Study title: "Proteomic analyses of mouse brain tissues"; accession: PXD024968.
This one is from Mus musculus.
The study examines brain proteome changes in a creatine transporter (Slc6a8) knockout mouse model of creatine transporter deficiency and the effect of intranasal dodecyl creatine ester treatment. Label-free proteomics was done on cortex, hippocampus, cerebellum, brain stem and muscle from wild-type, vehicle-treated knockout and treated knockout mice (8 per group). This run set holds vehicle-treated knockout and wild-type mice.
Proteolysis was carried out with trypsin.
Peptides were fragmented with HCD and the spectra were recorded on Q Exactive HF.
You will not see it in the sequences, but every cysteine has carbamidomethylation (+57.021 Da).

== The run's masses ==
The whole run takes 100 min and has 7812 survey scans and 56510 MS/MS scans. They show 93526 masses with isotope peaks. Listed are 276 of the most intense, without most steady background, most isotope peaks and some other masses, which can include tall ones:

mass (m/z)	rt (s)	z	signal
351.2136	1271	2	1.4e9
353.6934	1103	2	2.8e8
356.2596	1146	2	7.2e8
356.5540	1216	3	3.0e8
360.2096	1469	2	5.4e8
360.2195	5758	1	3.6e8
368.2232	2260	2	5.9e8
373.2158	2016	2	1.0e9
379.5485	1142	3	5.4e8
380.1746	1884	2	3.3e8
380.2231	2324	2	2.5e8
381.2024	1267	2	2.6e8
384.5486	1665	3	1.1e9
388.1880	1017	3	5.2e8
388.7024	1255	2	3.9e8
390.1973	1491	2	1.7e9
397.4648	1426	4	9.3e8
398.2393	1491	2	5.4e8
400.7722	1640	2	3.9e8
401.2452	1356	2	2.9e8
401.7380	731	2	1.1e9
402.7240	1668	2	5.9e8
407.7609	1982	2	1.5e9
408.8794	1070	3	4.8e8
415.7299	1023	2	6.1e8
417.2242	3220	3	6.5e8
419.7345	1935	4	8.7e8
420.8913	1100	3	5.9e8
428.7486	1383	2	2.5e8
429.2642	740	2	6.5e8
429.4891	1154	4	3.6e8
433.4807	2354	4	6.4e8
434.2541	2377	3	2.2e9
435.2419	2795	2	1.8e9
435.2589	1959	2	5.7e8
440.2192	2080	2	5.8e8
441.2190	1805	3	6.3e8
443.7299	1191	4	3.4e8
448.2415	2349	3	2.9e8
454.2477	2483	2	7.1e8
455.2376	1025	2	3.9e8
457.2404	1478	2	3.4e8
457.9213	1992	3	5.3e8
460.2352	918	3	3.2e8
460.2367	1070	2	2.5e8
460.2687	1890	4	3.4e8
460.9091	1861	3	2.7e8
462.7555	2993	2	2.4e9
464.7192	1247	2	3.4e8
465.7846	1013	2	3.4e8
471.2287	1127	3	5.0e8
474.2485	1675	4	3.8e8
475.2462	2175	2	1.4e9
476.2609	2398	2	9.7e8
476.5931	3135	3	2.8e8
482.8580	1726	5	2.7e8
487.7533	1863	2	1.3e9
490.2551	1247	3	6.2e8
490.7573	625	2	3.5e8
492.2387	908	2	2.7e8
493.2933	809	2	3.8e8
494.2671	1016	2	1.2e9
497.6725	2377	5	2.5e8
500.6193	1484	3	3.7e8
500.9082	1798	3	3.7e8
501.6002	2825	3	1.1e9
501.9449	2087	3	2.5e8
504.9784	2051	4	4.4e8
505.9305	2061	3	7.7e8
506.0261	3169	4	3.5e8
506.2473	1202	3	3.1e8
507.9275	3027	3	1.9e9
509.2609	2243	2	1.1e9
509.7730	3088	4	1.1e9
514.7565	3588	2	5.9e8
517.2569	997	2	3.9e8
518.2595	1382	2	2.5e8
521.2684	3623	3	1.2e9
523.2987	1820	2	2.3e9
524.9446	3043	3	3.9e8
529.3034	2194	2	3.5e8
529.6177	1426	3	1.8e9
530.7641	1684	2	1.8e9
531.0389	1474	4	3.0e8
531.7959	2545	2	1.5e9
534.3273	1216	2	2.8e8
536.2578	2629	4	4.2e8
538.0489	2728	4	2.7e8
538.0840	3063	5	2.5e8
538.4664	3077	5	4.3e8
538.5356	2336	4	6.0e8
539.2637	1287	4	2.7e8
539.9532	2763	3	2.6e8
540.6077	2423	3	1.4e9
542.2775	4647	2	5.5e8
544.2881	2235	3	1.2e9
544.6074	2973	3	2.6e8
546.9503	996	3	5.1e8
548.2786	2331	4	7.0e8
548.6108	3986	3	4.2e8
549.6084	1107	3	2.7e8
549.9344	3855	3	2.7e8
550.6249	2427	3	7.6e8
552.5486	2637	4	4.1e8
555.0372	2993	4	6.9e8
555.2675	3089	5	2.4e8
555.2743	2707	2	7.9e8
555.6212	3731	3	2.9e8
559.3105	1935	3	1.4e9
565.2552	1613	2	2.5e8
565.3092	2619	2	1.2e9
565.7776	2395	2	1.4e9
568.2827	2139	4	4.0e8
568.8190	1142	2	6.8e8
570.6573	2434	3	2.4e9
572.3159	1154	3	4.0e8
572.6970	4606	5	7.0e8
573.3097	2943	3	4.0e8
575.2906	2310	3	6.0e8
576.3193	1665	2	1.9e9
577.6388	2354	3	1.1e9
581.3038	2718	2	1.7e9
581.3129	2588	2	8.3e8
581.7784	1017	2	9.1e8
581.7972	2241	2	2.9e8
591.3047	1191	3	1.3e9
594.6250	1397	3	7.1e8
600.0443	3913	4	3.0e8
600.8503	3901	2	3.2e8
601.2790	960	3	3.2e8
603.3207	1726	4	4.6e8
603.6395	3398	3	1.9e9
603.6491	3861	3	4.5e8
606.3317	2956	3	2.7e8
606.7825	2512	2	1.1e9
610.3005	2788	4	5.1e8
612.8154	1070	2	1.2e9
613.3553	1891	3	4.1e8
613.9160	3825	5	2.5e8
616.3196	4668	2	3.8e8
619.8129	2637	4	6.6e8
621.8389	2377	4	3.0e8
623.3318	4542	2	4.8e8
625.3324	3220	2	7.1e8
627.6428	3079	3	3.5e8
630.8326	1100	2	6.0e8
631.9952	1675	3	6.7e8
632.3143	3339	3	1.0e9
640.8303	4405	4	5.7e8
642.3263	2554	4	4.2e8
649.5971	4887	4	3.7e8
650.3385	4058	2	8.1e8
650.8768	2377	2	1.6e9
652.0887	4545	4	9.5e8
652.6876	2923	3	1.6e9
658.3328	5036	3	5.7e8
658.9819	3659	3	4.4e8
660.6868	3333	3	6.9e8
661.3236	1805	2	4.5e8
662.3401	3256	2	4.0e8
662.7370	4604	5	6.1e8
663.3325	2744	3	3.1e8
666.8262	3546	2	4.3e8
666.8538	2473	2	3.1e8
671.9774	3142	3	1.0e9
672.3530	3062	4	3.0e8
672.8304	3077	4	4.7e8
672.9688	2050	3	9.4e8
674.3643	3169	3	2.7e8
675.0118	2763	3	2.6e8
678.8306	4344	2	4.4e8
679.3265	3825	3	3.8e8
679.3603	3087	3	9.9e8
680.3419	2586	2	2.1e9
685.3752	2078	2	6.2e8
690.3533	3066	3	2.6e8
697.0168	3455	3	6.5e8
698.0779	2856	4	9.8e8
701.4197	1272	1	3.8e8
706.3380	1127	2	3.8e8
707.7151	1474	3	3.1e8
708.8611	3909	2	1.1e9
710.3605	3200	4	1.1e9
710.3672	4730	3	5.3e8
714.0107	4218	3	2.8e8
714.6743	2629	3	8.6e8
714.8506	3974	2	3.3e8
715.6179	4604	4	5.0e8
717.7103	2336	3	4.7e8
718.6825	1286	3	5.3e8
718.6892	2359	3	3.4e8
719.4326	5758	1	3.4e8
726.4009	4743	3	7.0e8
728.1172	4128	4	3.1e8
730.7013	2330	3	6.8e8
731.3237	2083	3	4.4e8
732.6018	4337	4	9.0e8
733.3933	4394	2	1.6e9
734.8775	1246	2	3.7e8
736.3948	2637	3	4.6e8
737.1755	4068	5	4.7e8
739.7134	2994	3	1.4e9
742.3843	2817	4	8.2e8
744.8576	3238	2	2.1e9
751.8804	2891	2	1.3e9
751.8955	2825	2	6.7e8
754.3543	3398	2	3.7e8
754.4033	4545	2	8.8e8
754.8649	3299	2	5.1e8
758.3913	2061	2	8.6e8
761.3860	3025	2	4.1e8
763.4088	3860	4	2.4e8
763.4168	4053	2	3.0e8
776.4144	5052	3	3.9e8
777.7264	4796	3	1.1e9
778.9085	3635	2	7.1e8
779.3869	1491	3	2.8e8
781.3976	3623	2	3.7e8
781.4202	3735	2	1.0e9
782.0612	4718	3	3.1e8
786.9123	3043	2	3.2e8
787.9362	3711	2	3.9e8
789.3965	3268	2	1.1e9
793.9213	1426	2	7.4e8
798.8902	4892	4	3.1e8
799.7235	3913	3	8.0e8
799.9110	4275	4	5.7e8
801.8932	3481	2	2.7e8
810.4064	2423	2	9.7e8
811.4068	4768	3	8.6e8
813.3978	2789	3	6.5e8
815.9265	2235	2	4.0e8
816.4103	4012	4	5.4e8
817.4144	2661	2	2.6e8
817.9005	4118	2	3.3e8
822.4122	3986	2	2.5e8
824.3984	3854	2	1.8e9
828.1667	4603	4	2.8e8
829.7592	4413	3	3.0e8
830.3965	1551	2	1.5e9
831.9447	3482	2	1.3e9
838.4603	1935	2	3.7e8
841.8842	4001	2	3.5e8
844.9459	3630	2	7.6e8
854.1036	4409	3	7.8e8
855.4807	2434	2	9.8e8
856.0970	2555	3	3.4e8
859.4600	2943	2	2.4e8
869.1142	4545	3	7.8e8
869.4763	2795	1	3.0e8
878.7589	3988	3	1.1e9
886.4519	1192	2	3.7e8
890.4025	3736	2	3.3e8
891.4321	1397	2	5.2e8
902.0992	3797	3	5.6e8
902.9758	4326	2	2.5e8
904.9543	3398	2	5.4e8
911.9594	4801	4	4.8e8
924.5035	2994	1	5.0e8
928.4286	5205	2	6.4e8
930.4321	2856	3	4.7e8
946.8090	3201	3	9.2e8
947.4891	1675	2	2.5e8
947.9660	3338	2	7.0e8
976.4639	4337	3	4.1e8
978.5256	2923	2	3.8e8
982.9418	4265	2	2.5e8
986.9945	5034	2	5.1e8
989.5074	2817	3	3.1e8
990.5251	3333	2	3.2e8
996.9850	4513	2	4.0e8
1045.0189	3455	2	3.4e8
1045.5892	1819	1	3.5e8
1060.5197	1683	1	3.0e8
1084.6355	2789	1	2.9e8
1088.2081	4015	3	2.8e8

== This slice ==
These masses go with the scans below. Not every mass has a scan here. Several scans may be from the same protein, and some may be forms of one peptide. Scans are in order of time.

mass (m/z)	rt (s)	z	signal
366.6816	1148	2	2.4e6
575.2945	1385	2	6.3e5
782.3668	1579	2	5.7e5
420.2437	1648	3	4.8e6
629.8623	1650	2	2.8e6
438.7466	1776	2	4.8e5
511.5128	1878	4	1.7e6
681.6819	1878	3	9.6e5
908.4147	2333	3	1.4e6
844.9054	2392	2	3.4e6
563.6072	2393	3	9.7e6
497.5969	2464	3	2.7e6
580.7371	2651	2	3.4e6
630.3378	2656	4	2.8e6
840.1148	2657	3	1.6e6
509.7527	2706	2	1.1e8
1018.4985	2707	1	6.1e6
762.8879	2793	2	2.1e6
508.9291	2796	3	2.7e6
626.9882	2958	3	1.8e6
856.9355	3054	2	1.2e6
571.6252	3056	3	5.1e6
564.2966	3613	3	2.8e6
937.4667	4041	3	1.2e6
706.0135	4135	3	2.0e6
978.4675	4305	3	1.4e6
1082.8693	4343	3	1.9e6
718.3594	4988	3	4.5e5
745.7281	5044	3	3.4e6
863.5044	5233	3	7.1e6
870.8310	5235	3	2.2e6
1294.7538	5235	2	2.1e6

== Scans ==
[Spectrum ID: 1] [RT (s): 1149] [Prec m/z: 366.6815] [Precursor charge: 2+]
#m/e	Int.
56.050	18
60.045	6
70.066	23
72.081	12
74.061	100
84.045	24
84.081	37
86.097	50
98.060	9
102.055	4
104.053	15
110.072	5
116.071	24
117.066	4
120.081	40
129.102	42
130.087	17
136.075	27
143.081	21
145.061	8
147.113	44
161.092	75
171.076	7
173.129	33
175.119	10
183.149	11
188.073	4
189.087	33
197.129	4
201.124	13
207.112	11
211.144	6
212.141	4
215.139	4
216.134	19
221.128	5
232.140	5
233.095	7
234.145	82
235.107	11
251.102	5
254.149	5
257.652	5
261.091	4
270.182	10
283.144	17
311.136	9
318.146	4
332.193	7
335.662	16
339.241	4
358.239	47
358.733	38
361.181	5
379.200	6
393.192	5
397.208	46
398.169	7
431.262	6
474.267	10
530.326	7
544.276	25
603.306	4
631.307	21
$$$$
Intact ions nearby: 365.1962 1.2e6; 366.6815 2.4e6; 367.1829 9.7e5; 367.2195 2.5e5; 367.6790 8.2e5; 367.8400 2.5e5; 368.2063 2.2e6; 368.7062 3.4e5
Peak assignments:
74.061  a1
161.092  a2
147.113  y1
129.102  y1-H2O
84.081  immonium K-NH3
189.087  b2
544.276  y5
84.045  immonium E-H2O
70.066  immonium P
631.307  y6
130.087  y1-NH3
398.169  ENPG internal
171.076  b2-H2O
60.045  immonium S
102.055  immonium E
Shortlist: {"TSENPGK": "40%", "anything else": "60%"}

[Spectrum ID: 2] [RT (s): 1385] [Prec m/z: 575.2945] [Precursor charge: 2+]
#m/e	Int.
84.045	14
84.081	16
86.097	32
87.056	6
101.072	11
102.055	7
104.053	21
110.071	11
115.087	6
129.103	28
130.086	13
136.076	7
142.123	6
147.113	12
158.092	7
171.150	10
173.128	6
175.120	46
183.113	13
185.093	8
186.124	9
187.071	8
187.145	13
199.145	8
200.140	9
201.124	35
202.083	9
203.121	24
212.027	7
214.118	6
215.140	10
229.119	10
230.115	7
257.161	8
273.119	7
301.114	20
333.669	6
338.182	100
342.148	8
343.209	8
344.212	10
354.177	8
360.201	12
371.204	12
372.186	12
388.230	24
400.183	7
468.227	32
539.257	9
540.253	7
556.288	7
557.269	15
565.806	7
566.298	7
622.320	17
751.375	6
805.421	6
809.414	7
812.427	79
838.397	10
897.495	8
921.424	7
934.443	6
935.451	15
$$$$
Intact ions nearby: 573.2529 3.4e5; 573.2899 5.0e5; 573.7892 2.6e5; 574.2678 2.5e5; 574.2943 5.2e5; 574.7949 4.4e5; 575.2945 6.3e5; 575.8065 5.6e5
Peak assignments:
86.097  immonium L/I
468.227  y8 2+
129.103  y1-H2O
622.320  y5
84.081  immonium K-NH3
935.451  y8
84.045  immonium E-H2O
130.086  y1-NH3
187.145  a2
147.113  y1
101.072  immonium Q
838.397  y7
215.140  b2
136.076  immonium Y
102.055  immonium E
Shortlist: {"ITPSEPQYSK": "99%"}

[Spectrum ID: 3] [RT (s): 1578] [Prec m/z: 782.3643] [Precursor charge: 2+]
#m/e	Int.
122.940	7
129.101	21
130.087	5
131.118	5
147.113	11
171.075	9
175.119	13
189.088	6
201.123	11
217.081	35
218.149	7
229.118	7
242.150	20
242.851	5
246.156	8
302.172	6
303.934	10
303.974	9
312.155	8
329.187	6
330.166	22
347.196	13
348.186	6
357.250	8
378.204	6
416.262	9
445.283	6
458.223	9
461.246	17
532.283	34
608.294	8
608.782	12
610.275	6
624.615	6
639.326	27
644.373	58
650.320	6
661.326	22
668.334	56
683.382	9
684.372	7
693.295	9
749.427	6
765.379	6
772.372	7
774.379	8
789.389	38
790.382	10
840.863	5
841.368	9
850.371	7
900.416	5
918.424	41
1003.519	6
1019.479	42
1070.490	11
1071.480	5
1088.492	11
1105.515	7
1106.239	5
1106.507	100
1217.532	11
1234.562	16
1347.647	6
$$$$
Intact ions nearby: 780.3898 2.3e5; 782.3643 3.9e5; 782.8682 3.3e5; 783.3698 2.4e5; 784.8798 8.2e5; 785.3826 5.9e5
Peak assignments:
1106.507  y11
1019.479  y10
918.424  y9
789.389  y8
217.081  b2
532.283  y6
330.166  b3
661.326  y7
242.150  LQ internal
461.246  y5
1234.562  y12
175.119  y1
608.782  y12-H2O 2+
1088.492  y11-H2O
1217.532  b12
201.123  DL-CO internal
458.223  b4
246.156  y2
312.155  b3-H2O
229.118  DL internal
189.088  a2
302.172  a3
1347.647  y13
900.416  y9-H2O
Shortlist: {"TDLQSTEQEAGGTAR": "99%"}

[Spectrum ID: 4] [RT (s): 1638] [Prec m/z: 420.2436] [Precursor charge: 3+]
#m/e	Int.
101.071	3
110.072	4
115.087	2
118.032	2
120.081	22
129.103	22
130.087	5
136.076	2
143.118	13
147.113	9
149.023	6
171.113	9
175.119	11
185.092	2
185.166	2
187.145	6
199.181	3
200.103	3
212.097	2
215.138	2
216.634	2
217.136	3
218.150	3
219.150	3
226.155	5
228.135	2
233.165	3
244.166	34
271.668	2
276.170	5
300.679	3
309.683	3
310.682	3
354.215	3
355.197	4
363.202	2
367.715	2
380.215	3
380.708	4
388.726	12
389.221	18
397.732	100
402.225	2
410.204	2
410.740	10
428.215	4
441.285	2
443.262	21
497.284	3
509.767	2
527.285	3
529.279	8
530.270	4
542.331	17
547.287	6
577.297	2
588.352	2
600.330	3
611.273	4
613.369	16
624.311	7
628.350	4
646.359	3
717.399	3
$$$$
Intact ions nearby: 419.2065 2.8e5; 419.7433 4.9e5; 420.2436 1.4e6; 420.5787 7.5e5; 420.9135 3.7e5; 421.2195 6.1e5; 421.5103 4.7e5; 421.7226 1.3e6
Peak assignments:
244.166  y2
129.103  y1-H2O
120.081  immonium F
443.262  y4
542.331  y5
613.369  y6
147.113  y1
529.279  b5-H2O
547.287  b5
276.170  b2
130.087  y1-NH3
226.155  y2-H2O
355.197  y3-NH3
530.270  b5-NH3
628.350  b6-H2O
101.071  immonium Q
646.359  b6
717.399  b7
354.215  y3-H2O
363.202  b3
271.668  y5 2+
Shortlist: {"FKSPSVAVAQPK": "99%"}

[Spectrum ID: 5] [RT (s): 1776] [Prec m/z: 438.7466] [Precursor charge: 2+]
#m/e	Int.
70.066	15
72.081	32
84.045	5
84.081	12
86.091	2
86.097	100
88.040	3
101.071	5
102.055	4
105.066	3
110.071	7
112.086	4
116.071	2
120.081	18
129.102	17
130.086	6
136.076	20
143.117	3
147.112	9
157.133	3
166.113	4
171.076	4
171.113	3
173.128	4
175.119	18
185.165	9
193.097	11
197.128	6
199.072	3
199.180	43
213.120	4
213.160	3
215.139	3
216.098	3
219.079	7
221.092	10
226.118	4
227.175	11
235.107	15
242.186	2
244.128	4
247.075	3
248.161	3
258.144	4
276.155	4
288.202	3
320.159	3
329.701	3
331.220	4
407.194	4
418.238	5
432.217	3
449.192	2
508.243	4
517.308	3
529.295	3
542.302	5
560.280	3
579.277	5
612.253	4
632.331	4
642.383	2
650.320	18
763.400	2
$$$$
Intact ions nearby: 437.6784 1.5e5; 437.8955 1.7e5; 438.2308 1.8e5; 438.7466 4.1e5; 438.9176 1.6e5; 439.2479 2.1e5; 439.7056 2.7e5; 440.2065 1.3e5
Peak assignments:
86.097  immonium L/I
199.180  a2
650.320  y6
129.102  y1-H2O
84.081  immonium K-NH3
227.175  b2
147.112  y1
130.086  y1-NH3
84.045  immonium E-H2O
579.277  y5
258.144  y2-H2O
276.155  y2
508.243  y4
407.194  y3
102.055  immonium E
226.118  AAT-H2O internal
244.128  AAT internal
763.400  y7
Shortlist: {"LLAATMEK": "99%"}

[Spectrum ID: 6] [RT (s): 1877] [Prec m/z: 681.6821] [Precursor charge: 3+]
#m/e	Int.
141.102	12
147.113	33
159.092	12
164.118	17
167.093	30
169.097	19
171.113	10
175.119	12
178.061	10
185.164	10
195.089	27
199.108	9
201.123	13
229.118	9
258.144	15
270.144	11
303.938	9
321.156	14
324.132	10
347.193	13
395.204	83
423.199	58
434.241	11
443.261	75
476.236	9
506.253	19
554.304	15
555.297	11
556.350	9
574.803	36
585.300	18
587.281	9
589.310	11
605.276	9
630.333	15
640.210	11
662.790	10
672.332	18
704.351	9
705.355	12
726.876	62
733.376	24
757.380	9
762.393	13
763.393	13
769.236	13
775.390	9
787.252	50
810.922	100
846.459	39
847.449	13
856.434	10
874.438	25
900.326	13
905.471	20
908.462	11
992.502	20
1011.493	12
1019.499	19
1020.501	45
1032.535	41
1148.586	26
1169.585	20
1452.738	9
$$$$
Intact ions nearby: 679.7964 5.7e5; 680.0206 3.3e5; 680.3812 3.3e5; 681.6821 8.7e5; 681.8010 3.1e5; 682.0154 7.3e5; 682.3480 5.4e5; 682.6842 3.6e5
Peak assignments:
810.922  y14 2+
395.204  a4
726.876  y12 2+
423.199  b4
1032.535  y8
846.459  y7
147.113  y1
167.093  GH-CO internal
195.089  GH internal
874.438  b9
733.376  y6
1169.585  y9
506.253  b10 2+
169.097  PA internal
585.300  y9 2+
258.144  a3
347.193  y3
762.393  y13 2+
201.123  a2
159.092  immonium W
1011.493  b10
141.102  PA-CO internal
589.310  PAPSVH internal
324.132  EGH internal
856.434  b9-H2O
229.118  b2
1452.738  y12
775.390  b14-H2O 2+
605.276  y5
476.236  y4
Shortlist: {"VEGHPAPSVHWLKEEAEK": "99%"}

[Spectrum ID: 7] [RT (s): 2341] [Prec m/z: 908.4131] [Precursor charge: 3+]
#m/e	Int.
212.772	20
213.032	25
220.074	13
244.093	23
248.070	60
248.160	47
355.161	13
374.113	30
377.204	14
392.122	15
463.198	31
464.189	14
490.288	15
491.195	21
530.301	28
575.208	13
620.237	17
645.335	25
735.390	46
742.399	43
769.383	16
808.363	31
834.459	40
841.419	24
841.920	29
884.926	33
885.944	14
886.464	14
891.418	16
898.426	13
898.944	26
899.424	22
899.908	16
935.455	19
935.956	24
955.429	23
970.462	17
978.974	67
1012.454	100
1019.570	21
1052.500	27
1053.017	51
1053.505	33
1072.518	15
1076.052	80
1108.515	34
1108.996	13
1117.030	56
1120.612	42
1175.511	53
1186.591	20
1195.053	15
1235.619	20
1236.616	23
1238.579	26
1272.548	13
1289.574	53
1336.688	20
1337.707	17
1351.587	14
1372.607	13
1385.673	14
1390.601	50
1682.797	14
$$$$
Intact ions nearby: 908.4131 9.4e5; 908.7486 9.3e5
Peak assignments:
978.974  y20 2+
248.070  b2
1117.030  y22 2+
248.160  y2
735.390  y7
1120.612  y11
834.459  y8
1108.515  y22-NH3 2+
884.926  y18 2+
463.198  a5
374.113  b4-H2O
841.920  y17 2+ isotope
1052.500  y21 2+
1238.579  y25 2+
935.956  y19 2+ isotope
841.419  y17 2+
491.195  b5
1019.570  y10
1336.688  y13
935.455  y19 2+
620.237  b6
970.462  y20-NH3 2+
769.383  y15 2+
392.122  b4
490.288  y4
1195.053  y24 2+
377.204  y3
220.074  a2
Shortlist: {"SCSGVEFSTSGSSNTDTGKVSGTLETK": "99%"}

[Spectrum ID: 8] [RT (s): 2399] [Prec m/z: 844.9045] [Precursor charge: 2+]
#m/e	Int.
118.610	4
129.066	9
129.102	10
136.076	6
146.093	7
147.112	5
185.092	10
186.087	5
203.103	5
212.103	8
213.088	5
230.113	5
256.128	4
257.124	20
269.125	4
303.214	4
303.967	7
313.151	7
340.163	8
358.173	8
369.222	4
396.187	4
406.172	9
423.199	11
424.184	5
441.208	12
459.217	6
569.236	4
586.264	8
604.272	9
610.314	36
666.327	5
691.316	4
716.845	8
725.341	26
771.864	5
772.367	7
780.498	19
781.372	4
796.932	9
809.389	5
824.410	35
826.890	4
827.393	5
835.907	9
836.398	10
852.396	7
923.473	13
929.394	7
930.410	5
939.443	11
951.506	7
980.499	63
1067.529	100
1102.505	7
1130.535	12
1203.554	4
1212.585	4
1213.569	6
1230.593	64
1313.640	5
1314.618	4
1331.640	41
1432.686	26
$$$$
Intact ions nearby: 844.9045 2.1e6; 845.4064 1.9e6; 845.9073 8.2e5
Peak assignments:
1067.529  y9
1230.593  y10
980.499  y8
1331.640  y11
610.314  y4
824.410  y6
1432.686  y12
725.341  y5
257.124  b3
923.473  y7
441.208  b5-H2O
129.102  y1-H2O
185.092  TT-H2O internal
836.398  p-NH3 2+
835.907  p-H2O 2+
129.066  b2
604.272  b6-H2O
340.163  b4-H2O
212.103  QT-H2O internal
716.845  y12 2+
358.173  b4
772.367  y13-NH3 2+
136.076  immonium Y
459.217  b5
1213.569  y10-NH3
666.327  y11 2+
809.389  y14 2+
147.112  y1
186.087  GQ internal
230.113  QT internal
1313.640  y11-H2O
203.103  TT internal
1212.585  y10-H2O
303.214  y2
1314.618  y11-NH3
Shortlist: {"AGQTTYSGVVDCFRK": "99%"}

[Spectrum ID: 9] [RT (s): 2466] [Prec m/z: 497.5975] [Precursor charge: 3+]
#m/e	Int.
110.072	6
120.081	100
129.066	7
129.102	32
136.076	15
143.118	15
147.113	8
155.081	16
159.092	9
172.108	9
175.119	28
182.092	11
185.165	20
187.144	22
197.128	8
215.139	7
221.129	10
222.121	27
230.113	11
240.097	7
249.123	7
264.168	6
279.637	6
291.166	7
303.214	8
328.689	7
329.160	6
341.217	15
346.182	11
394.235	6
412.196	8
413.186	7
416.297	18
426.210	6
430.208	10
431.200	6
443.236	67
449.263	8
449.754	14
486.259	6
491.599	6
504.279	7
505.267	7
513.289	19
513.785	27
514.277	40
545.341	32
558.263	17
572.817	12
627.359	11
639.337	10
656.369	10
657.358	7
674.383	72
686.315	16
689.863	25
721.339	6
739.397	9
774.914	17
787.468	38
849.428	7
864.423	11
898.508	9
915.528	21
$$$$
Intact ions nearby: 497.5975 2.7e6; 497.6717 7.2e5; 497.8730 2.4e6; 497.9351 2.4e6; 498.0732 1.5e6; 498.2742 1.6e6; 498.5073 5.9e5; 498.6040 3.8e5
Peak assignments:
443.236  y4
514.277  y5
175.119  y1
222.121  y4 2+
136.076  immonium Y
449.754  y9 2+
346.182  y3
627.359  y6
864.423  b7
159.092  immonium W
898.508  y9
249.123  y5-NH3 2+
329.160  y3-NH3
491.599  p-H2O 3+
426.210  y4-NH3
Shortlist: {"WYKDGTLLAPGNR": "99%"}

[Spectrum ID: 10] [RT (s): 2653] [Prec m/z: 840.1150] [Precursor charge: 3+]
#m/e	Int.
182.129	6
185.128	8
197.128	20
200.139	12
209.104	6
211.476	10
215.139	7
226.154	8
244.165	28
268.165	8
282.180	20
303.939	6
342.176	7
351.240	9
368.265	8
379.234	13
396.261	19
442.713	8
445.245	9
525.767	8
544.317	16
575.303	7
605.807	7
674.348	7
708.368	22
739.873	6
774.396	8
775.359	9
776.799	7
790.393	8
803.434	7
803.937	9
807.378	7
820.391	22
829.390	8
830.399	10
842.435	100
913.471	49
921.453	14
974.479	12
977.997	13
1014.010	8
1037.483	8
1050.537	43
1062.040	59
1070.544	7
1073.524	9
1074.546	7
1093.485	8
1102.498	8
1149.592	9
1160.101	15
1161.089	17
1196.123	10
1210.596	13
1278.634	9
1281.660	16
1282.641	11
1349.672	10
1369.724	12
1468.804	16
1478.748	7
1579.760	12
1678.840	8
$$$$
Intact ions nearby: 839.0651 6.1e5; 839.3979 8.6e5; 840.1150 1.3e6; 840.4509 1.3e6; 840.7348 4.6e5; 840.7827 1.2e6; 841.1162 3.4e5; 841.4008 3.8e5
Peak assignments:
842.435  y8
1062.040  y20 2+
913.471  y9
1050.537  y10
244.165  y2
197.128  PV internal
282.180  PAL internal
396.261  b4
1468.804  b14
1160.101  y22 2+
921.453  y17 2+
379.234  b4-NH3
977.997  y18 2+
200.139  b2
1369.724  b13
1579.760  y15
1349.672  y13
445.245  PALY internal
803.937  b15 2+ isotope
1278.634  y12
1149.592  y11
790.393  y15 2+
226.154  y2-H2O
268.165  APV internal
525.767  y10 2+
1678.840  y16
368.265  a4
185.128  AL internal
674.348  y6
575.303  y11 2+
803.434  b15 2+
182.129  b2-H2O
739.873  y14 2+
209.104  HA internal
Shortlist: {"KAPVPALYVTEAEVHAPASQSQPK": "99%"}

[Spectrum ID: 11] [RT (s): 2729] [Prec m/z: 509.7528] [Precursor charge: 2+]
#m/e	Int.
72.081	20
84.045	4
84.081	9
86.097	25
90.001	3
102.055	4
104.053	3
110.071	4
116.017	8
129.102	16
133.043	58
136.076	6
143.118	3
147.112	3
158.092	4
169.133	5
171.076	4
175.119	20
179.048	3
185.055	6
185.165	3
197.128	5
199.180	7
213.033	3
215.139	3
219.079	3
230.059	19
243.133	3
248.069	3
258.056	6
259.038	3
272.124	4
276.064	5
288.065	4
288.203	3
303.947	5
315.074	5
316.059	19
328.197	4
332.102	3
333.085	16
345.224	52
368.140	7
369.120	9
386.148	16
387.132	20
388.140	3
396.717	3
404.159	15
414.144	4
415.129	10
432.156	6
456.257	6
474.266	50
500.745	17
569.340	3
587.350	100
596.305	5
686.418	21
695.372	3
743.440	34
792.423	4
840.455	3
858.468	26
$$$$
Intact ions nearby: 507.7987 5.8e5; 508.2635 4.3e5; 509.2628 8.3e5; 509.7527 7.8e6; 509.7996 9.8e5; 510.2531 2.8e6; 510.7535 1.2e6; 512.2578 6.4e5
Peak assignments:
587.350  y5
133.043  a1
858.468  y8
230.059  b2-H2O
500.745  p-H2O 2+
129.102  y1-H2O
404.159  a4
84.081  immonium K-NH3
432.156  b4
272.124  SPS internal
84.045  immonium Q-NH3
414.144  b4-H2O
569.340  y5-H2O
147.112  y1
840.455  y8-H2O
248.069  b2
Shortlist: {"CSPSQPSKK": "85%", "anything else": "15%"}

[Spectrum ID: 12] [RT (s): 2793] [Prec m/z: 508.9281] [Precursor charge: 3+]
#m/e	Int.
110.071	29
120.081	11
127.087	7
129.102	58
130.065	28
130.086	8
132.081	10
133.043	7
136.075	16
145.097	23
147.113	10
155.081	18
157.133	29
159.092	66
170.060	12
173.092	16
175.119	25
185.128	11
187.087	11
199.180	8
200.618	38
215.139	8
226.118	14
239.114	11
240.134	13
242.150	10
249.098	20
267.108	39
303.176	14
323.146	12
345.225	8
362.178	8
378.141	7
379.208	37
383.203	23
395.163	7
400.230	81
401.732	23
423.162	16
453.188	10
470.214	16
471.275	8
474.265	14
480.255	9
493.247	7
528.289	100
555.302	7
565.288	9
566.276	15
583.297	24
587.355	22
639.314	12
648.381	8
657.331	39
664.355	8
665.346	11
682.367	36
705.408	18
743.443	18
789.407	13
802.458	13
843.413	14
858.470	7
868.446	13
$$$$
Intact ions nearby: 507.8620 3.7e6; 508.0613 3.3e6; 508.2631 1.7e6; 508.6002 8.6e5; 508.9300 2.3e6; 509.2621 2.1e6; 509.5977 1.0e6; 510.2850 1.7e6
Peak assignments:
528.289  y6
400.230  y4
159.092  immonium W
657.331  y7
200.618  y4 2+
682.367  b6
110.071  immonium H
175.119  y1
583.297  b5
383.203  y4-NH3
155.081  PG internal
470.214  b4
566.276  b5-NH3
843.413  y8
226.118  GAP internal
303.176  y3
868.446  b7
323.146  b3
639.314  y7-H2O
120.081  immonium F
665.346  b6-NH3
453.188  b4-NH3
565.288  b5-H2O
664.355  b6-H2O
127.087  PG-CO internal
555.302  a5
Shortlist: {"QGHFIVWEGAPGAR": "99%"}

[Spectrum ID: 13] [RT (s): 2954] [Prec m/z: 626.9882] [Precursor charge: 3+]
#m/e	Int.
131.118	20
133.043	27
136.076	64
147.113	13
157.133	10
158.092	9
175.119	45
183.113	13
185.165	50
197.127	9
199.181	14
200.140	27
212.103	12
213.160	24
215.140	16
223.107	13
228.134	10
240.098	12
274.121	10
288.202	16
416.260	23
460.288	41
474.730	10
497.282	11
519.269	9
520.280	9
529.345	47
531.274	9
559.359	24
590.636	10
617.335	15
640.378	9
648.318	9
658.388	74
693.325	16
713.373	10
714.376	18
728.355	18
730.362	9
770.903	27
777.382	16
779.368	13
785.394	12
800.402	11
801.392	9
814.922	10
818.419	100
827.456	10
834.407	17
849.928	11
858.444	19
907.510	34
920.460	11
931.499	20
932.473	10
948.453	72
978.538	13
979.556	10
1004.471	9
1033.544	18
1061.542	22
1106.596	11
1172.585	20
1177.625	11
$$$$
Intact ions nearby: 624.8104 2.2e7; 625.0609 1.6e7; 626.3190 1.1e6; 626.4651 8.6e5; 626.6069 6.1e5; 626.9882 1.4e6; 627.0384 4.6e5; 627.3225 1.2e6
Peak assignments:
818.419  y6
658.388  y5
948.453  b8
136.076  immonium Y
529.345  y4
175.119  y1
133.043  immonium C(cam)
200.140  NL-CO internal
416.260  y3
1061.542  b9
931.499  y7
858.444  y14 2+
1033.544  a9
834.407  b7
777.382  b6
288.202  y2
223.107  a2
920.460  a8
800.402  y6-H2O
849.928  y14-NH3 2+
274.121  LC internal
814.922  y13 2+
474.730  b8 2+
228.134  NL internal
158.092  y1-NH3
531.274  b9 2+
640.378  y5-H2O
801.392  y6-NH3
520.280  b4
Shortlist: {"YSLRQEGNLCELQIR": "99%"}

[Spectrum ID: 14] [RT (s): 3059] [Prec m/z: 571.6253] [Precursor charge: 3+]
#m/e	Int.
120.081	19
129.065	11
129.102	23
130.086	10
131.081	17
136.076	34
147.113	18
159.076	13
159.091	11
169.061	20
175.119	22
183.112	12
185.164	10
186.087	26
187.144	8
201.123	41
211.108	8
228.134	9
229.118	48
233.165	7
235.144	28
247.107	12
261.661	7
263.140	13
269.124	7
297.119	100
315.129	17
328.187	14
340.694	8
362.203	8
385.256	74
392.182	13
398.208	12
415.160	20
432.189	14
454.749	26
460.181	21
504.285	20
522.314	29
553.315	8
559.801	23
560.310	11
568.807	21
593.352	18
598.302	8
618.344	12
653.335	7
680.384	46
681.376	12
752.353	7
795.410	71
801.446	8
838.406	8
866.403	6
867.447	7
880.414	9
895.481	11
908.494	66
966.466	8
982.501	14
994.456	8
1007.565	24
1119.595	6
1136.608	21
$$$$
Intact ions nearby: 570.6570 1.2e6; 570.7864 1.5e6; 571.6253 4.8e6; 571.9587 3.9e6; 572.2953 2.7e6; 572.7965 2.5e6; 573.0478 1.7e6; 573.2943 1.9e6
Peak assignments:
297.119  b3-H2O
385.256  y3
795.410  y7
908.494  y8
229.118  VE internal
680.384  y6
201.123  VE-CO internal
136.076  immonium Y
522.314  y4
235.144  YV-CO internal
186.087  GQ internal
454.749  y8 2+
1007.565  y9
559.801  y10-H2O 2+
175.119  y1
568.807  y10 2+
1136.608  y10
460.181  b4-H2O
504.285  y9 2+
169.061  b2-H2O
593.352  y5
315.129  b3
328.187  VEV internal
159.076  a2
263.140  YV internal
392.182  YVE internal
618.344  y11 2+
398.208  y7 2+
340.694  y6 2+
211.108  VE-H2O internal
261.661  y4 2+
Shortlist: {"EGQYVEVLDSAHPLR": "99%"}

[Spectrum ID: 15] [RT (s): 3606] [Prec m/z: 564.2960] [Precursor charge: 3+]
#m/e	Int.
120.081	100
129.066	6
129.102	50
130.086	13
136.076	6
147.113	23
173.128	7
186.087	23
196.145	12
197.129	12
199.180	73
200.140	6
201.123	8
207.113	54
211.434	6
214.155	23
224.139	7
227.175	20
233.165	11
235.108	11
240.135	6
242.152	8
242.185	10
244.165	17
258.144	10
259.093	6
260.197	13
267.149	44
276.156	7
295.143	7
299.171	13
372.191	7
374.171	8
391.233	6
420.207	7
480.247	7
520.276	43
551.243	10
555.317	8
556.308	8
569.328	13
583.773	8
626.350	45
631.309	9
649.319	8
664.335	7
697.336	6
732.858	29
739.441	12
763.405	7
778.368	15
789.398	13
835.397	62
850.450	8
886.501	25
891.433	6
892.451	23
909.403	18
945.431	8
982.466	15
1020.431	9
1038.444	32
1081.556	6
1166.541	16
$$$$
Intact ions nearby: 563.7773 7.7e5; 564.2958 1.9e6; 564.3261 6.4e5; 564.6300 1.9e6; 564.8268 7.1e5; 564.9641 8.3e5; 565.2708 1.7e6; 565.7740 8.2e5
Peak assignments:
120.081  immonium F
199.180  a2
129.102  y1-H2O
520.276  y4
1038.444  y8
732.858  y12 2+
186.087  AN internal
147.113  y1
227.175  b2
909.403  y7
1166.541  y9
778.368  y6
130.086  y1-NH3
789.398  y13 2+
299.171  LAN internal
242.185  LK internal
258.144  y2-H2O
631.309  y5-H2O
1020.431  y8-H2O
583.773  y9 2+
649.319  y5
374.171  EPF internal
276.156  y2
259.093  EE internal
697.336  y11 2+
Shortlist: {"LLANLKEMEEPFEK": "99%"}
Looks chimeric with: FFGNLMDASK (2+), giving b2 295.143, y4 420.207, y6 664.335, y8 835.397, y9 982.466

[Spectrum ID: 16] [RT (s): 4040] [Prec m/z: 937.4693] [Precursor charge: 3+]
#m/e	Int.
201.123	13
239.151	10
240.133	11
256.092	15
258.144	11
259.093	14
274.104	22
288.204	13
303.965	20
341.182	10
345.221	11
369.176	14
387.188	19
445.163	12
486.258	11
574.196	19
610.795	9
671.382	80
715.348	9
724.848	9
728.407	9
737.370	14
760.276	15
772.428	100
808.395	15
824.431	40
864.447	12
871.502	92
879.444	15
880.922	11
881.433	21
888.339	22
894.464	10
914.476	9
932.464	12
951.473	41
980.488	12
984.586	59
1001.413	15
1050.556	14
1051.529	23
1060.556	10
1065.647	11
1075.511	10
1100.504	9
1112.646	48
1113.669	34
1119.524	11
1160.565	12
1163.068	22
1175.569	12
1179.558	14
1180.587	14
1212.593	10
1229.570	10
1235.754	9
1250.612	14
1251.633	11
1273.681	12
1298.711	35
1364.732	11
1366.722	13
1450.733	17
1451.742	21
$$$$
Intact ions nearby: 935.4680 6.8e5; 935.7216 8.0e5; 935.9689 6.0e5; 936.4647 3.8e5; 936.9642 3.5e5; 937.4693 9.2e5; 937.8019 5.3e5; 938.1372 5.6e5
Peak assignments:
951.473  y8
274.104  b3
1163.068  y21 2+
1451.742  y13 isotope
387.188  b4
1450.733  y13
256.092  b3-H2O
1050.556  y9
369.176  b4-H2O
1250.612  y11
880.922  b17 2+
258.144  y2-NH3
486.258  b5
894.464  y7
1229.570  b12-H2O
1212.593  y22 2+
715.348  b14-H2O 2+
Shortlist: {"GESLVAEEAHSHLSLAEVGTEEFLQK": "90%"}

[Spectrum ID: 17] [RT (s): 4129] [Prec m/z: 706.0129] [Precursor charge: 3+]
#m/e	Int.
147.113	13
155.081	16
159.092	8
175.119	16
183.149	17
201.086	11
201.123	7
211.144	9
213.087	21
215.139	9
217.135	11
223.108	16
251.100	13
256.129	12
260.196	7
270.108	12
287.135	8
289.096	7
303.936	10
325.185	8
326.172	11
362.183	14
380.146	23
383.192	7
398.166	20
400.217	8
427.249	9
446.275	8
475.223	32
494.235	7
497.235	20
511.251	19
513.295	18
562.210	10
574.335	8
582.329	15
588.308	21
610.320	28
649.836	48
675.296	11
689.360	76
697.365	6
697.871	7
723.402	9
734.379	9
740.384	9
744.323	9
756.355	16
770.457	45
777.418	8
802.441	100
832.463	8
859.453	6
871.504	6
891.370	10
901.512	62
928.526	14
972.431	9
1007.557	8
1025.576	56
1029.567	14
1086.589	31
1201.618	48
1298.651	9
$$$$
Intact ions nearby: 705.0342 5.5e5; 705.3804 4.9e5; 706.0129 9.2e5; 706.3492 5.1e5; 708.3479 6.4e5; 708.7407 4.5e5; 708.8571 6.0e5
Peak assignments:
1025.576  y9
770.457  y6
513.295  y9 2+
928.526  y8
147.113  y1
256.129  PGT internal
675.296  b5
562.210  b4
891.370  b7
744.323  b6-H2O
427.249  y7-H2O 2+
574.335  y4
1007.557  y9-H2O
159.092  immonium W
325.185  PVQ internal
446.275  y3
260.196  y2
871.504  y7
Shortlist: {"LCCQLSEAEPGTPVQWLK": "99%"}

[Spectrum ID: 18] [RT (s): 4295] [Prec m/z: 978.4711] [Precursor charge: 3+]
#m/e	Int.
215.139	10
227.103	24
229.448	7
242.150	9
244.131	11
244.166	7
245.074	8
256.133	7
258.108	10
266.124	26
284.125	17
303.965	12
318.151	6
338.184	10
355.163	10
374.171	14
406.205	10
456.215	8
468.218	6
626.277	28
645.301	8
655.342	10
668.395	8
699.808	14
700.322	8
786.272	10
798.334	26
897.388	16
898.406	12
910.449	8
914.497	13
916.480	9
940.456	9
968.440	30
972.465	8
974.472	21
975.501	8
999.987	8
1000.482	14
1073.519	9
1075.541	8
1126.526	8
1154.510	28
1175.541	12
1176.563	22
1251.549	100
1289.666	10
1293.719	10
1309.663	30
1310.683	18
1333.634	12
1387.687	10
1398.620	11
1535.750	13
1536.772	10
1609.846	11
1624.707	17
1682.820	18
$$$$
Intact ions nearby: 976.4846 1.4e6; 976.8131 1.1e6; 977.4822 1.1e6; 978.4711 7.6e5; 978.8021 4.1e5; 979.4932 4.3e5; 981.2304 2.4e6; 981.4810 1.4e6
Peak assignments:
1251.549  y11
968.440  y8
1309.663  b12
626.277  y11 2+
1154.510  y10
798.334  y6
227.103  PE internal
1176.563  b22 2+
974.472  b18-H2O 2+
1682.820  b15
284.125  PGE internal
1624.707  y14
897.388  y7
374.171  PEF internal
699.808  y12 2+
1535.750  b14
1398.620  y12
258.108  GEA internal
355.163  PGEA internal
338.184  y2
655.342  b12 2+
972.465  p-H2O 3+
910.449  b17-NH3 2+
668.395  b6
245.074  ED internal
Shortlist: {"LKLSPEWGPTEAPEFPGEAVSEDEYR": "90%"}

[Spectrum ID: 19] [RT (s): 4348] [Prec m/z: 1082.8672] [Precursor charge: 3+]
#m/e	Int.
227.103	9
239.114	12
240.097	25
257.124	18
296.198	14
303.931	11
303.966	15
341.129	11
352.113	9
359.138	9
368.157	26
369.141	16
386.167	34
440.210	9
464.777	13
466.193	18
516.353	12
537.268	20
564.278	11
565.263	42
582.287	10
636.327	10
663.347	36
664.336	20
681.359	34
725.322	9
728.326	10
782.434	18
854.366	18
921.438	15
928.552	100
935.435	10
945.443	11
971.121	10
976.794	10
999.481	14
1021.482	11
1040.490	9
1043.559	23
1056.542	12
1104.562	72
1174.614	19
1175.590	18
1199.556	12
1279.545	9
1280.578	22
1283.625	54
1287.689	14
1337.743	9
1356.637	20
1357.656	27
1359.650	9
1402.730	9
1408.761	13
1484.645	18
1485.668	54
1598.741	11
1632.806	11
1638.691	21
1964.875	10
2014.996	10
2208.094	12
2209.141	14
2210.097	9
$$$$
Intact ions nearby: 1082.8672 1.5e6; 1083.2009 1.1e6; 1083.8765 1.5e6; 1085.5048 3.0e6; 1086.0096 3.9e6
Peak assignments:
928.552  y9
1104.562  y22 2+
1485.668  b14-NH3
1283.625  y25 2+
565.263  b5-NH3
663.347  b6-H2O
386.167  b3
681.359  b6
368.157  b3-H2O
240.097  b2-NH3
1043.559  y10
664.336  b6-NH3
1174.614  y11
257.124  b2
466.193  b4-NH3
1175.590  y23-H2O 2+
369.141  b3-NH3
1287.689  y12
296.198  PVV internal
464.777  y9 2+
516.353  y5
2208.094  y22
239.114  b2-H2O
564.278  b5-H2O
341.129  PTC-H2O internal
1598.741  b15-NH3
1021.482  b9-H2O
582.287  b5
1402.730  y13
359.138  PTC internal
227.103  EP internal
Shortlist: {"QQEPVVPTCPPPGDLSAADLMDPSLDKAAVK": "90%"}

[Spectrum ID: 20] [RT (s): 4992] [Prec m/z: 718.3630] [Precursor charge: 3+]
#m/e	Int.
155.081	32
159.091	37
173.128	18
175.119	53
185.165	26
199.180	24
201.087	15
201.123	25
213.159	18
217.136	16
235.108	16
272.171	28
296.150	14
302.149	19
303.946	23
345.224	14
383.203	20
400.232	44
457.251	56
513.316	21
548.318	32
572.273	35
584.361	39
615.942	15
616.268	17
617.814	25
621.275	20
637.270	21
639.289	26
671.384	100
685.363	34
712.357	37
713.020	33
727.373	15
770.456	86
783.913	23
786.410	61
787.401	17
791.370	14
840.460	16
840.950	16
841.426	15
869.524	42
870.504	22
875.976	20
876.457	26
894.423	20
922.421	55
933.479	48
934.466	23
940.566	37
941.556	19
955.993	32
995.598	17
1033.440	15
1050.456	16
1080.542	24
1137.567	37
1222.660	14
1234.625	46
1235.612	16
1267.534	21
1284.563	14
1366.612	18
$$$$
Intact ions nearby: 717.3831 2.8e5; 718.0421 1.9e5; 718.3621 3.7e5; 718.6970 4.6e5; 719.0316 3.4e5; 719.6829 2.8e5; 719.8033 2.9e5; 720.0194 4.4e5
Peak assignments:
671.384  y6
770.456  y7
175.119  y1
400.232  y3
869.524  y8
584.361  y5
940.566  y9
712.357  p-H2O 3+
955.993  y17 2+
783.913  y14 2+
1267.534  b11-NH3
513.316  y4
875.976  y16 2+
383.203  y3-NH3
1366.612  b12-NH3
840.460  y15 2+
1050.456  b9
727.373  y13 2+
1033.440  b9-NH3
1284.563  b11
Shortlist: {"QNCALLEQAYAVVSALPQR with a sodium ion in place of a proton (+21.982 Da) (unlocalised)": "90%"}

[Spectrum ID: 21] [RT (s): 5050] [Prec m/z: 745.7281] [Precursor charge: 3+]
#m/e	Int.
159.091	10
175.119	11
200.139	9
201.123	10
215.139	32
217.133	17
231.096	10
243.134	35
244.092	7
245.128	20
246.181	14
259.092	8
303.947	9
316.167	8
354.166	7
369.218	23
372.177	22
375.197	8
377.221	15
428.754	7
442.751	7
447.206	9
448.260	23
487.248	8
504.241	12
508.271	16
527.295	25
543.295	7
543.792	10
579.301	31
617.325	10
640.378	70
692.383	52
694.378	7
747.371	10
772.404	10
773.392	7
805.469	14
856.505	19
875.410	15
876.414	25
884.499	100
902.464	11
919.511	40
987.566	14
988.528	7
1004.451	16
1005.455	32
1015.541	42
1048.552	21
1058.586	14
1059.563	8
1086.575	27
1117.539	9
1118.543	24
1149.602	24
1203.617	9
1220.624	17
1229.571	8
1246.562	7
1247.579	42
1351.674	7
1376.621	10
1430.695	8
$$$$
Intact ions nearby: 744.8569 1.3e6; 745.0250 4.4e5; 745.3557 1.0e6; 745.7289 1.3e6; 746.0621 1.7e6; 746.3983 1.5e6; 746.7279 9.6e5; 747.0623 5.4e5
Peak assignments:
884.499  b7
640.378  b5
692.383  y6
1015.541  b8
919.511  y8
579.301  y5
1086.575  b9
527.295  b4
1149.602  y10
369.218  b6 2+
448.260  y4
1048.552  y9
245.128  PF internal
856.505  a7
217.133  PF-CO internal
508.271  b8 2+
377.221  y3
1058.586  a9
246.181  y2
805.469  y7
231.096  TE internal
772.404  b13 2+
543.792  b9 2+
1203.617  y11-NH3
447.206  PFMA internal
1430.695  b12
316.167  IMA internal
1351.674  y12
442.751  b7 2+
244.092  EN internal
Shortlist: {"IRQELPFMATENIIMAMVK": "99%"}
Looks chimeric with: IEELEEEIEAER (2+), giving y1 175.119, b2 243.134, b3 372.177, y3 375.197, y4 504.241, y5 617.325, y7 875.410, y8 1004.451, y9 1117.539

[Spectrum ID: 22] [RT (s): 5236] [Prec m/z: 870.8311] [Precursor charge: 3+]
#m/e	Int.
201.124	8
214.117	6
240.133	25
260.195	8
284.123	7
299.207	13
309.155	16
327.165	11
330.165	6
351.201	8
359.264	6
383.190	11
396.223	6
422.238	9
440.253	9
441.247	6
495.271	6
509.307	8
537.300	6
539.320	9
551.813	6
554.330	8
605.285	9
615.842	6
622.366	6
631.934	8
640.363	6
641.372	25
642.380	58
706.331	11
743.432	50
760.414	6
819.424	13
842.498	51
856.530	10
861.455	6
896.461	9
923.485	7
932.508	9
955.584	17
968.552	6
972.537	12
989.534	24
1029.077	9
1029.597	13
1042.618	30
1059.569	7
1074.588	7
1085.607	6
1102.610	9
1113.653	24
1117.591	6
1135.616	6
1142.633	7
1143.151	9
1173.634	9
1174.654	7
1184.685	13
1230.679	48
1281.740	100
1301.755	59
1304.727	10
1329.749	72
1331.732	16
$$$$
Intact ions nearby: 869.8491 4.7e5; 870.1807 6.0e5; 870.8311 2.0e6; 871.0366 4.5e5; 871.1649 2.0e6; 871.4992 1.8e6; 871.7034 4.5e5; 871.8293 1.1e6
Peak assignments: no assignments
Shortlist: unassigned

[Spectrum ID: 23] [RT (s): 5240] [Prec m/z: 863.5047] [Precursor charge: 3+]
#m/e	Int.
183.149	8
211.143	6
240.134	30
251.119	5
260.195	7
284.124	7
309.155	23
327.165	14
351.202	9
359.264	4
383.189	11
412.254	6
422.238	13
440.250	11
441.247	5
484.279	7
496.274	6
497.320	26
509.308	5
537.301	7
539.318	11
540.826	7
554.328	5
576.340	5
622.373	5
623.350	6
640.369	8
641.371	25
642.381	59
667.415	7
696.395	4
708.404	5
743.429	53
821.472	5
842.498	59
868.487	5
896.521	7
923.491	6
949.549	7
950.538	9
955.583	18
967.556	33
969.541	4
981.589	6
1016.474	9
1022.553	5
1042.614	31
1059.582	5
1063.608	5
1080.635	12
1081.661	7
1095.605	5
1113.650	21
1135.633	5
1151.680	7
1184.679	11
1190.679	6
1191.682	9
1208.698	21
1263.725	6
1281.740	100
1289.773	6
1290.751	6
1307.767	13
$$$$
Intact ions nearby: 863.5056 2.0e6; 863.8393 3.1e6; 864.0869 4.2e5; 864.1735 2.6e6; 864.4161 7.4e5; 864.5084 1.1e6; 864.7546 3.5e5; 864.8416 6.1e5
Peak assignments:
1281.740  y13
642.381  y6
842.498  y8
743.429  y7
967.556  b11
1042.614  y10
240.134  PAA internal
641.371  y13 2+
1208.698  b14
1113.650  y11
955.583  y9
327.165  PAAS internal
1307.767  b15
1080.635  b12
440.250  PAASL internal
383.189  PADV internal
1184.679  y12
539.318  PAASLV internal
1191.682  b14-NH3
950.538  b11-NH3
1151.680  b13
667.415  b7
537.301  b6-NH3
896.521  b10
260.195  y2
949.549  b11-H2O
284.124  PAD internal
496.274  PADVI internal
1290.751  b15-NH3
1190.679  b14-H2O
1263.725  y13-H2O
554.328  b6
441.247  b5
1063.608  b12-NH3
359.264  y3
Shortlist: {"VGGINLLTAGALAGVPAASLVTPADVIK": "99%"}

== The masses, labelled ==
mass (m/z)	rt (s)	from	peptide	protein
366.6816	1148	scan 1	TSENPGK (only a guess)	Dclre1a, if the peptide is right
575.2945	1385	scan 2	ITPSEPQYSK	Obscn
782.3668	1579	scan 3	TDLQSTEQEAGGTAR	Obscn
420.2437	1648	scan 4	FKSPSVAVAQPK	Slc25a12
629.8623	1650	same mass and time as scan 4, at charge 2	FKSPSVAVAQPK	Slc25a12
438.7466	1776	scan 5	LLAATMEK	Hectd1
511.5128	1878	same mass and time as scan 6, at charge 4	VEGHPAPSVHWLKEEAEK	Obscn
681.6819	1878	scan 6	VEGHPAPSVHWLKEEAEK	Obscn
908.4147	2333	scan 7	SCSGVEFSTSGSSNTDTGKVSGTLETK	Vdac2
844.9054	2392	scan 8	AGQTTYSGVVDCFRK	Slc25a12
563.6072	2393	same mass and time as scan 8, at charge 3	AGQTTYSGVVDCFRK	Slc25a12
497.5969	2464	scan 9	WYKDGTLLAPGNR	Obscn
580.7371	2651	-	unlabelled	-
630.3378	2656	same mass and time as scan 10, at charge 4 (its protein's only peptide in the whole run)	KAPVPALYVTEAEVHAPASQSQPK	Obscn (rests on one peptide)
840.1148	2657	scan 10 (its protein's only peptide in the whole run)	KAPVPALYVTEAEVHAPASQSQPK	Obscn (rests on one peptide)
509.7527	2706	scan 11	CSPSQPSKK	Dclre1a
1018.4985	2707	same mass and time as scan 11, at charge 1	CSPSQPSKK	Dclre1a
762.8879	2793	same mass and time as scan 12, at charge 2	QGHFIVWEGAPGAR	Obscn
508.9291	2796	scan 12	QGHFIVWEGAPGAR	Obscn
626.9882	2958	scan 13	YSLRQEGNLCELQIR	Obscn
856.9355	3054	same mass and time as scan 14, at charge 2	EGQYVEVLDSAHPLR	Obscn
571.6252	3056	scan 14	EGQYVEVLDSAHPLR	Obscn
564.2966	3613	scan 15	LLANLKEMEEPFEK	Adsl
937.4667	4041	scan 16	GESLVAEEAHSHLSLAEVGTEEFLQK	Obscn
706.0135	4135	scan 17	LCCQLSEAEPGTPVQWLK	Obscn
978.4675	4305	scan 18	LKLSPEWGPTEAPEFPGEAVSEDEYR	Obscn
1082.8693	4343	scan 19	QQEPVVPTCPPPGDLSAADLMDPSLDKAAVK	Obscn
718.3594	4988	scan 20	QNCALLEQAYAVVSALPQR, carrying a sodium ion in place of a proton (+21.982 Da) at an undetermined site	Obscn
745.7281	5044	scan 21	IRQELPFMATENIIMAMVK	Adsl
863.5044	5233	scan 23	VGGINLLTAGALAGVPAASLVTPADVIK	Slc25a12
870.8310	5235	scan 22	unlabelled	-
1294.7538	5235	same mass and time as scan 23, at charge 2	VGGINLLTAGALAGVPAASLVTPADVIK	Slc25a12

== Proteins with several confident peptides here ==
- Scans 2, 3, 6, 9, 12, 13, 14, 16, 17, 18, 19 and 20: 12 peptides of Obscurin (Obscn, A2AAJ9). These scans cover residues 4703-4717, 5017-5049, 5797-5827, 6343-6360, 6462-6487, 6574-6588, 6615-6640, 6804-6822, 6848-6861, 7090-7102 and 7562-7571 of its 8886 residues.
- Scans 4, 8 and 23: 3 peptides of Electrogenic aspartate/glutamate antiporter SLC25A12, mitochondrial (Slc25a12, Q8BH59). These scans cover residues 516-543, 552-566 and 660-671 of its 677 residues.
- Scans 15 and 21: 2 peptides of Adenylosuccinate lyase (Adsl, P54822). These scans cover residues 271-284 and 373-391 of its 484 residues.